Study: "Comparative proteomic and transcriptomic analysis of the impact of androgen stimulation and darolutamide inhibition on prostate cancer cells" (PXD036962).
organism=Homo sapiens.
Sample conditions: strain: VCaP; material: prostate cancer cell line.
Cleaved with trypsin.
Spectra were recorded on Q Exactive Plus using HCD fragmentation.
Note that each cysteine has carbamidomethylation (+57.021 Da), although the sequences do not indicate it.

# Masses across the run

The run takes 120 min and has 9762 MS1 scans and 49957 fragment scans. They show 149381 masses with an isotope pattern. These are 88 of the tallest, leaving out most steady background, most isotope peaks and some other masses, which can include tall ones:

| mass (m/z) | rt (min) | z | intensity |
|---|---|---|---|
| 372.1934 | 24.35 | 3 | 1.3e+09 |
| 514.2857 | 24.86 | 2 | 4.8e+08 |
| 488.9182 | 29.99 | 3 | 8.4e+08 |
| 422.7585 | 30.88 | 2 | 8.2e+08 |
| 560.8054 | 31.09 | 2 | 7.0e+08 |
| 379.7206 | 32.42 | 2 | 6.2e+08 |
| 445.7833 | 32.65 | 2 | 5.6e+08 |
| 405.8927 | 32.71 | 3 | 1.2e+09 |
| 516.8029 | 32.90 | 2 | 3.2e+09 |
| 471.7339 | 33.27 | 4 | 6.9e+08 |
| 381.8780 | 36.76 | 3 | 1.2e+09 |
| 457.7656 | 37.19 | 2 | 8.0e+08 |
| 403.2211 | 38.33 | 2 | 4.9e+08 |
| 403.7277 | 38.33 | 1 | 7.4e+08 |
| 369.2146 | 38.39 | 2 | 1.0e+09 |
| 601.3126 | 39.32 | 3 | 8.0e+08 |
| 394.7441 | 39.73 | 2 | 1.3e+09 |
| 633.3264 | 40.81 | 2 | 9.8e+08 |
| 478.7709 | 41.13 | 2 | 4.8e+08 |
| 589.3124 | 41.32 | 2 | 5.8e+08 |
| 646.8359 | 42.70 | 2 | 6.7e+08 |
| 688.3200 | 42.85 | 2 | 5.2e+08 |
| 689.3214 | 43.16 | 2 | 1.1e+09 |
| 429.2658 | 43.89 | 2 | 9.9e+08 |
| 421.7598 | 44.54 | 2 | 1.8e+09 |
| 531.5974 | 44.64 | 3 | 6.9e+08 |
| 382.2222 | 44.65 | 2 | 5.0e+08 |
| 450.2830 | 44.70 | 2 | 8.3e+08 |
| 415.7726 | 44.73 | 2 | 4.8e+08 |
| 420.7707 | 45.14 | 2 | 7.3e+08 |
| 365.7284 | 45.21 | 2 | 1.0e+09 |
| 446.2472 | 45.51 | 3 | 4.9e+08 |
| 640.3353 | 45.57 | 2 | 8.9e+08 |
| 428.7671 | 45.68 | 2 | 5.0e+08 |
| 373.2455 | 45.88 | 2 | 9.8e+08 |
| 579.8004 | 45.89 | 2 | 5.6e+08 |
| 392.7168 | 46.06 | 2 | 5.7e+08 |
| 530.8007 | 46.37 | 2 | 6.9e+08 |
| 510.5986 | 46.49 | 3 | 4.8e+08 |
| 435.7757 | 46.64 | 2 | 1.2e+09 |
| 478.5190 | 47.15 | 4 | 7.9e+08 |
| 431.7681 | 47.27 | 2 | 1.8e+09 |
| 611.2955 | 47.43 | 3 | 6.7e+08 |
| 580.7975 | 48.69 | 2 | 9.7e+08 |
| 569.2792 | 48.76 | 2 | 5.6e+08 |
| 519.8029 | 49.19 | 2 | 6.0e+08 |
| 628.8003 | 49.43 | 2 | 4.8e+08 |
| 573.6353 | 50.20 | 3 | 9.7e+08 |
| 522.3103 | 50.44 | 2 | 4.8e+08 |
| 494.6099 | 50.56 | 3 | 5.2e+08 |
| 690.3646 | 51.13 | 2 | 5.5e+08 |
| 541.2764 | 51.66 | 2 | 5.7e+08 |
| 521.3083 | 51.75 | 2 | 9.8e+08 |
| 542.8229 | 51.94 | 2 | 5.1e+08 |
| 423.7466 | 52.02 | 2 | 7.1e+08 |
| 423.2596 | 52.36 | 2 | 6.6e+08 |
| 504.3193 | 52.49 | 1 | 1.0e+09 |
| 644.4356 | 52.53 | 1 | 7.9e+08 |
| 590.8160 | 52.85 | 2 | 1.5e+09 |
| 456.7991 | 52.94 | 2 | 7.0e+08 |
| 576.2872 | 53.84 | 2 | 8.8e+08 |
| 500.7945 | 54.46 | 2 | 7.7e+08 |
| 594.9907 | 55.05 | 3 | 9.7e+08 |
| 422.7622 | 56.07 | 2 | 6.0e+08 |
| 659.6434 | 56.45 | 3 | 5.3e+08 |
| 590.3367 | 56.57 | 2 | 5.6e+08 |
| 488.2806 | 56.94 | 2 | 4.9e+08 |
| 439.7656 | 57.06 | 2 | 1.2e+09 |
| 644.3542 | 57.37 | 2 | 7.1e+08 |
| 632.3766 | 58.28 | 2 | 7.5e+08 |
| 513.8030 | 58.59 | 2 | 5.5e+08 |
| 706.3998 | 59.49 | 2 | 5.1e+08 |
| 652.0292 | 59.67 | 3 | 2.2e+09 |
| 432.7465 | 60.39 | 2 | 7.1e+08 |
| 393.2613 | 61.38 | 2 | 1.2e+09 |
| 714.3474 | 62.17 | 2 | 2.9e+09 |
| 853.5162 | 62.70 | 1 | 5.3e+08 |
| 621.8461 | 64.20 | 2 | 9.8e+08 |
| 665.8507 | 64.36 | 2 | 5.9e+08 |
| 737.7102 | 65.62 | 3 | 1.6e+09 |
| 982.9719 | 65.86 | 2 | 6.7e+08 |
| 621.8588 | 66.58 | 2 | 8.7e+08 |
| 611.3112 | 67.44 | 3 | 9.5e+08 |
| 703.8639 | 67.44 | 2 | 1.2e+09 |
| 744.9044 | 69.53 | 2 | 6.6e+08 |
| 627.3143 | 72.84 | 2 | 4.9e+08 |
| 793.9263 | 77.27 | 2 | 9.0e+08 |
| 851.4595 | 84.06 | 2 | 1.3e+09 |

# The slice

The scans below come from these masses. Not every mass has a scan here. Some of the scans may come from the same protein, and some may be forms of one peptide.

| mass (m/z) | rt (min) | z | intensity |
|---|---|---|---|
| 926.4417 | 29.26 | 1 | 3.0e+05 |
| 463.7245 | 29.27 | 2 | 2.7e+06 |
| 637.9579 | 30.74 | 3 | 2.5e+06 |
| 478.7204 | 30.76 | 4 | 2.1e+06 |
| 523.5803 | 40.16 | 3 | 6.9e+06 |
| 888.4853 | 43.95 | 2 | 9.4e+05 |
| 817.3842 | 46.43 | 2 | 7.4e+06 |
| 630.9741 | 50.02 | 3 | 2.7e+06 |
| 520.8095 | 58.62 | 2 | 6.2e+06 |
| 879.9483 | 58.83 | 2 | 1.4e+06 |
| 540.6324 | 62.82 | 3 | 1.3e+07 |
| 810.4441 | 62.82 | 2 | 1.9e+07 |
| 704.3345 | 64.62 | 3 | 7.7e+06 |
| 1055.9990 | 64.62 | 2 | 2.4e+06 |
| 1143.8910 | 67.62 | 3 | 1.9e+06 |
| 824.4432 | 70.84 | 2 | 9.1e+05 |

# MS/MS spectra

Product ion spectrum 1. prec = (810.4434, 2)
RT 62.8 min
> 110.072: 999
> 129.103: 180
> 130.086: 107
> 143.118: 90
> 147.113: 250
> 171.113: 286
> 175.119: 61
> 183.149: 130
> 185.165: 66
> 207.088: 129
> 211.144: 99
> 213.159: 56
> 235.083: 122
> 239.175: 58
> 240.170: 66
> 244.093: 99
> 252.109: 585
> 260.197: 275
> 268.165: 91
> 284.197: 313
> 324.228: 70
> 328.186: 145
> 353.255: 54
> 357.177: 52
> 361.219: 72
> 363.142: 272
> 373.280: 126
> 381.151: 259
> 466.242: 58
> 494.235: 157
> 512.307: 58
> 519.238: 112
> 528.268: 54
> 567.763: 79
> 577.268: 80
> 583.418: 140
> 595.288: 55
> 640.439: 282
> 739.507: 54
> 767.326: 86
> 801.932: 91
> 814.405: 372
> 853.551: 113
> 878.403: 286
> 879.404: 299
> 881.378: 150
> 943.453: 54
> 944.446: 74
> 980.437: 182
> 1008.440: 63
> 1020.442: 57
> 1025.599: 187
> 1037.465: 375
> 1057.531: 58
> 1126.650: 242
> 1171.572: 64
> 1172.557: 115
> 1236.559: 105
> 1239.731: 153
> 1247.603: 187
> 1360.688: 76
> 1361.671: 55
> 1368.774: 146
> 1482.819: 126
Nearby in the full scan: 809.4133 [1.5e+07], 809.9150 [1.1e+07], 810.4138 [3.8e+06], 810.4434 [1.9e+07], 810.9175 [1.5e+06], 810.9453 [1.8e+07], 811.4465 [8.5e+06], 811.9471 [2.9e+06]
Marked peaks:
ion	m/z
y(1) +K	147.113
y(2) +L	260.197
y(3) +I	373.280
y(5) +PL	583.418
y(6) +G	640.439
y(7) +V	739.507
y(8) +N	853.551
y(10) +GD	1025.599
y(11) +T	1126.650
y(12) +L	1239.731
y(13) +E	1368.774
y(14) +N	1482.819
b(2) +HN	252.109
b(3) +E	381.151
b(4) +L	494.235
b(5) +T	595.288
b(7) +GD	767.326
b(8) +N	881.378
b(9) +V	980.437
b(10) +G	1037.465
b(10)(2+)	519.238
b(11)(2+) +P	567.763
b(12) +L	1247.603
b(13) +I	1360.688
y(1)-H2O	129.103
y(1)-NH3	130.086
b(2)-NH3	235.083
b(3)-H2O	363.142
b(5)-H2O	577.268
b(10)-NH3	1020.442
a(4)	466.242
precursor-NH3(2+)	801.932
internal PL-CO	183.149
internal PL	211.144
internal NE	244.093
internal GPL	268.165
internal PLI	324.228
internal NEL	357.177
immonium H	110.072
Proposed sequence: HNELTGDNVGPLILK
P(correct): 99%
Source protein: CDGSH iron-sulfur domain-containing protein 2 (CISD2, Q8N5K1)

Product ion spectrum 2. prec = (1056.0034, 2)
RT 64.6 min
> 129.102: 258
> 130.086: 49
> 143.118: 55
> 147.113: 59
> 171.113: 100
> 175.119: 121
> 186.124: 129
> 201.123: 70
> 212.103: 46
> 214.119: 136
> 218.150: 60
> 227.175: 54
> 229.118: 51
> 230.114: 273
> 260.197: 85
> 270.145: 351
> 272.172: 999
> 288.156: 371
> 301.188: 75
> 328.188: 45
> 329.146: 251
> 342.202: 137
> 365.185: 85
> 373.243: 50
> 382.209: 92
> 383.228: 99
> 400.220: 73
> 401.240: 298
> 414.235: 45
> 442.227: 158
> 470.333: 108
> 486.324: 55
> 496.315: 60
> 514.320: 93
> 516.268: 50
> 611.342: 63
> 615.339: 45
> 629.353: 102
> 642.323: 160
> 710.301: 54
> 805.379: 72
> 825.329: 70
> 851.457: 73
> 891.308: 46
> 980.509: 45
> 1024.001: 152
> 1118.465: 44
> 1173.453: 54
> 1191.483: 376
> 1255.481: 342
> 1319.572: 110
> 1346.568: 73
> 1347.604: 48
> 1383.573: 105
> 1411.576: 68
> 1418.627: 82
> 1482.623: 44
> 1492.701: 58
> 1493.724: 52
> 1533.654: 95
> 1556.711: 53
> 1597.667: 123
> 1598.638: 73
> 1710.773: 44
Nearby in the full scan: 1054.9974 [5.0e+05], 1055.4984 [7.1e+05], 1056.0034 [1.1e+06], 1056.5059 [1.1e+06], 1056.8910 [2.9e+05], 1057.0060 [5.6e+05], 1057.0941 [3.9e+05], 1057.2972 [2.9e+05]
Marked peaks:
ion	m/z
y(1) +K	147.113
y(2) +A	218.150
y(3) +M(ox)	365.185
y(6) +ETD	710.301
y(7) +D	825.329
y(10) +PW(diox)D	1255.481
y(11) +K	1383.573
y(12) +V	1482.623
y(13) +D	1597.667
b(3) +SSI	288.156
b(4) +L	401.240
b(5) +L	514.320
b(6) +D	629.353
y(1)-H2O	129.102
y(1)-NH3	130.086
y(2)-NH3	201.123
y(3)-CH4SO	301.188
y(10)-CH4SO	1191.483
y(11)-CH4SO	1319.572
b(3)-H2O	270.145
b(4)-H2O	383.228
b(5)-H2O	496.315
b(6)-H2O	611.342
a(4)	373.243
precursor-CH4SO(2+)	1024.001
internal LDV	328.188
internal LLD	342.202
Proposed sequence: SSILLDVKPW(diox)DDETDM(ox)AK
P(correct): 85%
Source protein: Elongation factor 1-beta (EEF1B2, P24534)

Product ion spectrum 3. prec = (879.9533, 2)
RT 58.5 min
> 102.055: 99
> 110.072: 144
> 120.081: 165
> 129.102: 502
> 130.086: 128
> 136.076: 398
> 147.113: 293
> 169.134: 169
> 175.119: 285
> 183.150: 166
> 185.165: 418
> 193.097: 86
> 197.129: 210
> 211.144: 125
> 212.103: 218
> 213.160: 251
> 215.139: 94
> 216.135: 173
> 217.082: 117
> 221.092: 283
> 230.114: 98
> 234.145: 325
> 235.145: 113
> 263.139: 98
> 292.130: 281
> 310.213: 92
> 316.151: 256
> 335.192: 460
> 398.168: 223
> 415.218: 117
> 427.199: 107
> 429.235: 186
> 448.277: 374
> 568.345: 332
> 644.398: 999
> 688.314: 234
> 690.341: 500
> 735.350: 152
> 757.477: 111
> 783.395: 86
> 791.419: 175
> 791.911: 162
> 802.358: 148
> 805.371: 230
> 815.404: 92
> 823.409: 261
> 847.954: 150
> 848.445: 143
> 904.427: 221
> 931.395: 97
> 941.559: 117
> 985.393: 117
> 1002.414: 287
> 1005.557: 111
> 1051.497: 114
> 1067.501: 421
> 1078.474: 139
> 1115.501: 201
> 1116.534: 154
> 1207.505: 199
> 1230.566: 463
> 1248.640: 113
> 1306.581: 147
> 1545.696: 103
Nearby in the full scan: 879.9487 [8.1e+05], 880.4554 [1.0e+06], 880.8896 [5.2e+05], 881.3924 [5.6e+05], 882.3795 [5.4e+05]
Marked peaks:
ion	m/z
y(1) +K	147.113
y(2) +S	234.145
y(3) +T	335.192
y(4) +L	448.277
y(6) +PV	644.398
y(7) +I	757.477
y(9) +TM(ox)	1005.557
y(11) +NE	1248.640
y(15)(2+)	823.409
b(2) +IP	211.144
b(9)	1002.414
b(10) +I	1115.501
y(1)-H2O	129.102
y(1)-NH3	130.086
y(2)-H2O	216.135
b(9)-NH3	985.393
a(2)	183.150
precursor-CH4SO(2+)	847.954
internal IPV	310.213
internal PNGE	398.168
immonium E	102.055
Proposed sequence: IPNGENETM(ox)IPVLTSK
P(correct): 99%
Source protein: Calcium-transporting ATPase type 2C member 1 (ATP2C1, P98194)

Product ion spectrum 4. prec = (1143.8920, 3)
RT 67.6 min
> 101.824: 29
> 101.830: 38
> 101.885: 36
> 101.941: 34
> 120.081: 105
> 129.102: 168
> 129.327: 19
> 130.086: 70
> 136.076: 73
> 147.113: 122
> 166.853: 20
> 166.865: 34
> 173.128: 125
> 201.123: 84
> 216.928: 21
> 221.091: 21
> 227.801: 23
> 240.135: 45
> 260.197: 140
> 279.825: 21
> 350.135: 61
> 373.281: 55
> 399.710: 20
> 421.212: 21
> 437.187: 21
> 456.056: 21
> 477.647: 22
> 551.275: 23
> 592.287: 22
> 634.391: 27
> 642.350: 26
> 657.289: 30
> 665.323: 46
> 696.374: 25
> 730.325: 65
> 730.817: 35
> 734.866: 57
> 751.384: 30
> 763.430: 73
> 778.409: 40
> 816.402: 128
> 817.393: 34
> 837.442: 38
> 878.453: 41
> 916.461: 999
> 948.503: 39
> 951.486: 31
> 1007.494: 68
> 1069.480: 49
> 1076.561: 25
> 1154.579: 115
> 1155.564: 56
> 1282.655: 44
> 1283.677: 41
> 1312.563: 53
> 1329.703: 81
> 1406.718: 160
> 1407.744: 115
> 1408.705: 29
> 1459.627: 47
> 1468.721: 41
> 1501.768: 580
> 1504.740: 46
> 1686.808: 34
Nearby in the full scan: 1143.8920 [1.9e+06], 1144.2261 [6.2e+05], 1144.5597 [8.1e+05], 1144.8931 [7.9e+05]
Marked peaks: none
Proposed sequence: no reliable match

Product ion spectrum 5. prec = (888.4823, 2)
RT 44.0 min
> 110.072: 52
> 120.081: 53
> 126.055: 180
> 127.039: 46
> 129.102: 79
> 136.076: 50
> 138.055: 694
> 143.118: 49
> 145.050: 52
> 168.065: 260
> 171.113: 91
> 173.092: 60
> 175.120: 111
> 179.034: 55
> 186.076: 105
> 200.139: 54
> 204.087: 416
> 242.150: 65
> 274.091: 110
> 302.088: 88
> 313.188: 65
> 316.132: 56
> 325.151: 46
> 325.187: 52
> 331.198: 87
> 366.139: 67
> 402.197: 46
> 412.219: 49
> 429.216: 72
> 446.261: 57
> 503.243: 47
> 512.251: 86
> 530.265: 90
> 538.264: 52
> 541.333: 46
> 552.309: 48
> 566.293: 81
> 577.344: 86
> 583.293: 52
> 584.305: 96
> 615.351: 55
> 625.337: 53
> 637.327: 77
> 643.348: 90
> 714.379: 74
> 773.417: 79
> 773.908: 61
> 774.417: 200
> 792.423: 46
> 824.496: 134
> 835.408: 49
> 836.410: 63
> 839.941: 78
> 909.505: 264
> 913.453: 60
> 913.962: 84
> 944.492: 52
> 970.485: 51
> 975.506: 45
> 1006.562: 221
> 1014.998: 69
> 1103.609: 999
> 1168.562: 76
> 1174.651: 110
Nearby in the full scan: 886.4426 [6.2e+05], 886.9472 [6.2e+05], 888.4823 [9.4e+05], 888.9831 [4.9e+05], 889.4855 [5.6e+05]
Marked peaks:
ion	m/z
y(3) +PSK	331.198
y(5) +PL	541.333
y(9)	909.505
y(10) +P	1006.562
y(11) +P	1103.609
y(11)(2+)	552.309
y(12) +A	1174.651
b(2) +AV	171.113
b(3) +A	242.150
y(1)-H2O	129.102
y(3)-H2O	313.188
b(4)-H2O	325.187
b(5)-H2O	412.219
b(7)-H2O	584.305
a(2)	143.118
Proposed sequence: AVATSTAAPPPPSSPLPSK
P(correct): 90%
Source protein: Ubiquitin-associated protein 2-like (UBAP2L, Q14157)

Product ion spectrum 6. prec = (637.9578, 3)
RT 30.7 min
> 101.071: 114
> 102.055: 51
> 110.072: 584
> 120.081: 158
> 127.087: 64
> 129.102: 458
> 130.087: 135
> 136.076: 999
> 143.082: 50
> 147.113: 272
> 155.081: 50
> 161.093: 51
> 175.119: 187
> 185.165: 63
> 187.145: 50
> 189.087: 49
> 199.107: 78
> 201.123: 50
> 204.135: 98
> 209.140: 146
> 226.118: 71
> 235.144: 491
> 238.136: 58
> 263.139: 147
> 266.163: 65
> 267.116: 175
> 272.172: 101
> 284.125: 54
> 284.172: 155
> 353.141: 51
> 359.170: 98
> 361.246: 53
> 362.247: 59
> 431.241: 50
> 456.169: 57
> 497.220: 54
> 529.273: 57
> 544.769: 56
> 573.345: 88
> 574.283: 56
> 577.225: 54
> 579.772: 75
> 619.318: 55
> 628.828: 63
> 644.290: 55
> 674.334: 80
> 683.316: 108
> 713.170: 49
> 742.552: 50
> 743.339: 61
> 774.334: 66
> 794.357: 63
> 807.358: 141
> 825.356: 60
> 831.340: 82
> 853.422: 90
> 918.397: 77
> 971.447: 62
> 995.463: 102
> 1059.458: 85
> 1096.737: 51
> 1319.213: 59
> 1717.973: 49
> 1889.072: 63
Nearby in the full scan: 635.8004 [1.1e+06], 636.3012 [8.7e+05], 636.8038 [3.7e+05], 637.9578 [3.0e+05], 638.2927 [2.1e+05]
Marked peaks:
ion	m/z
y(1) +K	147.113
y(2) +H	284.172
y(3) +F	431.241
y(9)(2+)	579.772
b(2) +VY	263.139
y(1)-H2O	129.102
y(1)-NH3	130.087
y(2)-H2O	266.163
y(6)-NH3	794.357
a(2)	235.144
internal TS-CO	161.093
internal TS	189.087
immonium E	102.055
immonium H	110.072
immonium F	120.081
immonium Y	136.076
Proposed sequence: VYTSTSDVM(ox)THENFHK
P(correct): 90%
Source protein: Zinc finger protein castor homolog 1 (CASZ1, Q86V15)

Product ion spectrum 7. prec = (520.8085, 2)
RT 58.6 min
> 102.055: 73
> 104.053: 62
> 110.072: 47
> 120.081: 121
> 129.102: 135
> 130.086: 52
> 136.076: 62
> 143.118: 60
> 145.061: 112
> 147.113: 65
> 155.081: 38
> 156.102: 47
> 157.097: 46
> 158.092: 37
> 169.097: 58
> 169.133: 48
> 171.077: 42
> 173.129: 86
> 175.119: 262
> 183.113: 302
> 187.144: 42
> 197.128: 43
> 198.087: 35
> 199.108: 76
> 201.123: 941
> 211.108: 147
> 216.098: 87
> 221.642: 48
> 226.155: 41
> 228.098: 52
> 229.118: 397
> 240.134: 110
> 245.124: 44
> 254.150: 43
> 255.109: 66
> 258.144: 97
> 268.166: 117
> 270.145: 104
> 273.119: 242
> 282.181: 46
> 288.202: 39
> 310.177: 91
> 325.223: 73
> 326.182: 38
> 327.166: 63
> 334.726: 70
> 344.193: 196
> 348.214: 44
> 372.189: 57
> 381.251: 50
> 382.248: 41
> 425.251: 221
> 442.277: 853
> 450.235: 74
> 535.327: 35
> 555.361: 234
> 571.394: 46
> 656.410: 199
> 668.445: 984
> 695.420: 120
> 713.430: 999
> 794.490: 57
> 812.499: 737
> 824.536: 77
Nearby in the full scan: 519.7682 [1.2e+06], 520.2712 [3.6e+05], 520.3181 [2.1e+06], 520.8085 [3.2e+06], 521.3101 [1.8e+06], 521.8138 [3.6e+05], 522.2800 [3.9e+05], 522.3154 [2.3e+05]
Marked peaks:
ion	m/z
y(1) +R	175.119
y(2) +L	288.202
y(4) +PG	442.277
y(5) +L	555.361
y(6) +T	656.410
y(7) +G	713.430
y(8) +V	812.499
b(2) +EV	229.118
y(1)-NH3	158.092
y(4)-NH3	425.251
y(7)-H2O	695.420
y(7)-H2O(2+)	348.214
y(8)-H2O	794.490
b(2)-H2O	211.108
b(3)-H2O	310.177
a(1)	102.055
a(2)	201.123
internal VG-CO	129.102
internal PG	155.081
internal VG	157.097
internal VGT-H2O	240.134
internal VGT	258.144
internal LPG	268.166
internal LPGL	381.251
Proposed sequence: EVVGTLPGLR
P(correct): 99%
Source protein: Zinc finger protein castor homolog 1 (CASZ1, Q86V15)

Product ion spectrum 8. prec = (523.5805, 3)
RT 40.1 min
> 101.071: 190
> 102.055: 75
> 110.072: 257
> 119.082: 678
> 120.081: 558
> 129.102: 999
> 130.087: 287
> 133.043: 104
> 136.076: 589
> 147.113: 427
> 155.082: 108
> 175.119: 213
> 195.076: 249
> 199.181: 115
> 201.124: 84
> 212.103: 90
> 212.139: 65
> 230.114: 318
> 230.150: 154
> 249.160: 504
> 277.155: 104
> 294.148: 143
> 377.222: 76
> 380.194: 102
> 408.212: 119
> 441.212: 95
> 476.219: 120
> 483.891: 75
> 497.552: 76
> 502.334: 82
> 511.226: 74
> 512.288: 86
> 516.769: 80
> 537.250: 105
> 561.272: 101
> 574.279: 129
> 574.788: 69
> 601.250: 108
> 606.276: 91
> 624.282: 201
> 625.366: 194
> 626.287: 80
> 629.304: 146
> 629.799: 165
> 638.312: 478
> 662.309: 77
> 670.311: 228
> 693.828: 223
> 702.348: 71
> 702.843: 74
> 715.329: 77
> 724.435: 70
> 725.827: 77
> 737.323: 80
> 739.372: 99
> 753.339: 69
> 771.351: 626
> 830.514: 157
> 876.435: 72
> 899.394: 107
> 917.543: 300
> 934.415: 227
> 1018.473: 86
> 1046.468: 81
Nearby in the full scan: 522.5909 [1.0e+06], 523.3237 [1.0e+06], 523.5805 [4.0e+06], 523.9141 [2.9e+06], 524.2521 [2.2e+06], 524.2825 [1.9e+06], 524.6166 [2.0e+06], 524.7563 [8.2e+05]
Marked peaks:
ion	m/z
y(1) +K	147.113
y(2) +M(ox)	294.148
y(3) +F	441.212
y(4) +C	601.250
y(9)(2+)	606.276
y(10)(2+) +Q	670.311
b(2) +TQ	230.114
b(5) +QDR	629.304
y(1)-H2O	129.102
y(1)-NH3	130.087
y(2)-CH4SO	230.150
y(3)-CH4SO	377.222
y(4)-CH4SO	537.250
y(7)-CH4SO	876.435
y(9)-CH4SO(2+)	574.279
y(10)-CH4SO(2+)	638.312
y(11)-NH3(2+)	725.827
b(2)-H2O	212.103
immonium Q	101.071
immonium E	102.055
immonium F	120.081
immonium C(cam)	133.043
Proposed sequence: TQQDRPEICFM(ox)K
P(correct): 99%
Source protein: Calcium-transporting ATPase type 2C member 1 (ATP2C1, P98194)

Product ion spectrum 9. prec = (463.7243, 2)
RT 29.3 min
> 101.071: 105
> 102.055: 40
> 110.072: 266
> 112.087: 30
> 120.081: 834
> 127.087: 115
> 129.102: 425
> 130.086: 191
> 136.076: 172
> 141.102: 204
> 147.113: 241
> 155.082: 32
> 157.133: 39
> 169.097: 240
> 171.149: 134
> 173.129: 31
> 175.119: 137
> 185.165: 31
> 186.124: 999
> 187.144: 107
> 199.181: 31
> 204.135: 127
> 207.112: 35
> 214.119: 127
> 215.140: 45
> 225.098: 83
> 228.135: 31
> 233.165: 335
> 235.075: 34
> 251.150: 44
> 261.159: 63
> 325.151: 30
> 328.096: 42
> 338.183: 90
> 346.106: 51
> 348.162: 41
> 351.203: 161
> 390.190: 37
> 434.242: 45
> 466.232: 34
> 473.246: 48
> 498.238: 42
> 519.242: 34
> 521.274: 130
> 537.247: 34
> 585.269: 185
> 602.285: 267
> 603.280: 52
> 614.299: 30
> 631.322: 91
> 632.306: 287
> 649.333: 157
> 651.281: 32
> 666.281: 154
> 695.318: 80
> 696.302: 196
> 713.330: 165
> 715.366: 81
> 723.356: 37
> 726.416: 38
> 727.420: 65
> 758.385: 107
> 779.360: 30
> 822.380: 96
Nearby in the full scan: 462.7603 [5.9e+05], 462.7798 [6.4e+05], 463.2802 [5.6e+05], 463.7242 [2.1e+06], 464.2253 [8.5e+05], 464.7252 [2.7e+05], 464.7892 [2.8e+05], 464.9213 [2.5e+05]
Marked peaks:
ion	m/z
y(1) +K	147.113
y(2) +G	204.135
y(3) +F	351.203
y(4) +M(ox)	498.238
y(5) +S	585.269
y(6) +Q	713.330
b(2) +NV	214.119
y(1)-H2O	129.102
y(1)-NH3	130.086
y(4)-CH4SO	434.242
y(5)-CH4SO	521.274
y(6)-CH4SO	649.333
y(6)-H2O	695.318
y(6)-NH3	696.302
y(6)-H2O(2+)	348.162
b(3)-NH3	325.151
a(2)	186.124
internal VQ	228.135
internal SM(ox)	235.075
immonium Q	101.071
immonium F	120.081
Proposed sequence: NVQSM(ox)FGK
P(correct): 99%
Source protein: Integrator complex subunit 14 (INTS14, Q96SY0)

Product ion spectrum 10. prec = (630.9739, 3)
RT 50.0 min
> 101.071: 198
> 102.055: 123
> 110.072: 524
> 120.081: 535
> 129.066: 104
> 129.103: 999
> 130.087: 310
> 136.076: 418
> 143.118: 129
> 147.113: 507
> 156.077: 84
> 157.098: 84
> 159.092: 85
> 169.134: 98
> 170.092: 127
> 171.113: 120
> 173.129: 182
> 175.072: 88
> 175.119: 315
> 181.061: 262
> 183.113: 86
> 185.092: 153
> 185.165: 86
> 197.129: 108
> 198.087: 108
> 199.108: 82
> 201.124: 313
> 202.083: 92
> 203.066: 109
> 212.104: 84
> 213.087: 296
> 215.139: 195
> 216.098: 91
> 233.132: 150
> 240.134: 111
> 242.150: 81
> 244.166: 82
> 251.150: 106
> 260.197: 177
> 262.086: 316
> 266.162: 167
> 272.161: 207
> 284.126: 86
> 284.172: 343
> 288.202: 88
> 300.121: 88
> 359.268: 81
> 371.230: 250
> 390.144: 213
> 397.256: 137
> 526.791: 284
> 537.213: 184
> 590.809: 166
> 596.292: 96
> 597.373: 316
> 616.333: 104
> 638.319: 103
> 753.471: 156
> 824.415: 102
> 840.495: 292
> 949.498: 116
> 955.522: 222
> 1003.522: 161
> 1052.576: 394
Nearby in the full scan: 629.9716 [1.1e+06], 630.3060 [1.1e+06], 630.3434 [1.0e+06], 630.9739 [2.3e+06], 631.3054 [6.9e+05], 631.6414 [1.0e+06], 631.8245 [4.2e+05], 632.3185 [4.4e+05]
Marked peaks:
ion	m/z
y(1) +K	147.113
y(2) +H	284.172
y(3) +L	397.256
y(5) +SL	597.373
y(8) +SGV	840.495
y(9) +D	955.522
y(10) +P	1052.576
y(10)(2+)	526.791
b(2) +NM(ox)	262.086
b(3) +Q	390.144
b(4) +F	537.213
y(1)-H2O	129.103
y(1)-NH3	130.087
y(2)-H2O	266.162
b(2)-CH4SO	198.087
internal PDS	300.121
immonium Q	101.071
immonium H	110.072
immonium F	120.081
Proposed sequence: NM(ox)QFSNTPDSGVSLLHK
P(correct): 99%
Source protein: Intersectin-2 (ITSN2, Q9NZM3)

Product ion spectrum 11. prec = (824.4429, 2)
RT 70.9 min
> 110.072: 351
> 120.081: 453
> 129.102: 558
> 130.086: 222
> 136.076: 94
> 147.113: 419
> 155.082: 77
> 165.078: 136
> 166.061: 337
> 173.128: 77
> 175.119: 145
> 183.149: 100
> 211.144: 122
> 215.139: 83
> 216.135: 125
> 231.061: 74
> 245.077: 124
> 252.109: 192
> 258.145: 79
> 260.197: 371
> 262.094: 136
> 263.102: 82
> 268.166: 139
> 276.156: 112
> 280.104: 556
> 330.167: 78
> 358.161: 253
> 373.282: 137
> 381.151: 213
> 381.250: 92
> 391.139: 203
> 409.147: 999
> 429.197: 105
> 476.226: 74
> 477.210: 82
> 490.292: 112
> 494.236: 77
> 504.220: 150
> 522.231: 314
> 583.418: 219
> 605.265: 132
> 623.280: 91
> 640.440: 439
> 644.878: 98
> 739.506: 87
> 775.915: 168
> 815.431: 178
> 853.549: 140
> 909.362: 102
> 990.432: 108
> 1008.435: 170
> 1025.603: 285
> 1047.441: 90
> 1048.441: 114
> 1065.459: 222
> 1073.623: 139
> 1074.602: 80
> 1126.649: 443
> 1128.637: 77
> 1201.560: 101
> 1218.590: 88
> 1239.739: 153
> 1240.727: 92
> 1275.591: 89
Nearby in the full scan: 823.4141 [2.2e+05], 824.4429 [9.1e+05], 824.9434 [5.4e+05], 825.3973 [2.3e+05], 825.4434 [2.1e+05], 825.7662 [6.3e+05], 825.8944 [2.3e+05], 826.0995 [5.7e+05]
Compared with scan 1, the neutral mass is about 28.00 Da heavier. The peaks in common include scan 1's y(3), y(5), y(6), y(7), y(8), y(10), y(11) and y(12). Moved by the same mass: scan 1's b(2) to 280.104, b(3) to 409.147, b(4) to 522.231, b(5) to 623.280, b(8) to 909.362.
Marked peaks:
ion	m/z
y(1) +K	147.113
y(2) +L	260.197
y(3) +I	373.282
y(5) +PL	583.418
y(6) +G	640.440
y(7) +V	739.506
y(8) +N	853.549
y(10) +GD	1025.603
y(11) +T	1126.649
y(12) +L	1239.739
b(1) +(fo)-H	166.061
b(2) +N	280.104
b(3) +E	409.147
b(4) +L	522.231
b(5) +T	623.280
b(8) +GDN	909.362
b(9) +V	1008.435
b(10) +G	1065.459
b(12) +PL	1275.591
y(1)-H2O	129.102
y(1)-NH3	130.086
b(2)-H2O	262.094
b(3)-H2O	391.139
b(4)-H2O	504.220
b(5)-H2O	605.265
b(9)-H2O	990.432
b(10)-H2O	1047.441
b(10)-NH3	1048.441
a(2)	252.109
a(3)	381.151
a(4)	494.236
precursor-H2O(2+)	815.431
internal GP	155.082
internal PL-CO	183.149
internal PL	211.144
internal LT	215.139
internal GPL	268.166
internal GPLI	381.250
immonium H	110.072
Proposed sequence: (fo)-HNELTGDNVGPLILK
P(correct): 90%
Source protein: CDGSH iron-sulfur domain-containing protein 2 (CISD2, Q8N5K1)

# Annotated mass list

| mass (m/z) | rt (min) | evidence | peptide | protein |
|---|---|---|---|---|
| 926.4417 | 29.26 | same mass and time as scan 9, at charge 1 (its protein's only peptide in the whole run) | NVQSM(ox)FGK | INTS14 (rests on one peptide) |
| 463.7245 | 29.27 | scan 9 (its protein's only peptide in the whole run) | NVQSM(ox)FGK | INTS14 (rests on one peptide) |
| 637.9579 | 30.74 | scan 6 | VYTSTSDVM(ox)THENFHK | CASZ1 |
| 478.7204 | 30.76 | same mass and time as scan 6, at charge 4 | VYTSTSDVM(ox)THENFHK | CASZ1 |
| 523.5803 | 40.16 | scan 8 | TQQDRPEICFM(ox)K | ATP2C1 |
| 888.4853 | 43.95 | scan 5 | AVATSTAAPPPPSSPLPSK | UBAP2L |
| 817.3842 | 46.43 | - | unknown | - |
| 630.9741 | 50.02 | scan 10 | NM(ox)QFSNTPDSGVSLLHK | ITSN2 |
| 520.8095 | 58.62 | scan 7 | EVVGTLPGLR | CASZ1 |
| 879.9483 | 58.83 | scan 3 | IPNGENETM(ox)IPVLTSK | ATP2C1 |
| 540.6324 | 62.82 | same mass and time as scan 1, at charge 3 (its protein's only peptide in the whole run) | HNELTGDNVGPLILK | CISD2 (rests on one peptide) |
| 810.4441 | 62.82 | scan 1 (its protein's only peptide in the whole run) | HNELTGDNVGPLILK | CISD2 (rests on one peptide) |
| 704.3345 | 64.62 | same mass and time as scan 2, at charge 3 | SSILLDVKPW(diox)DDETDM(ox)AK | EEF1B2 |
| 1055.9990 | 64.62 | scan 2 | SSILLDVKPW(diox)DDETDM(ox)AK | EEF1B2 |
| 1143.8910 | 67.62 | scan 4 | unknown | - |
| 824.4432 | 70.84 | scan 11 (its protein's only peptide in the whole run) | (fo)-HNELTGDNVGPLILK | CISD2 (rests on one peptide) |

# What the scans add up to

- Scans 3 and 8: 2 peptides of Calcium-transporting ATPase type 2C member 1 (ATP2C1, P98194). These scans cover residues 9-24 and 469-480 of its 919 residues.
- Scans 6 and 7: 2 peptides of Zinc finger protein castor homolog 1 (CASZ1, Q86V15). These scans cover residues 268-277 and 561-576 of its 1759 residues.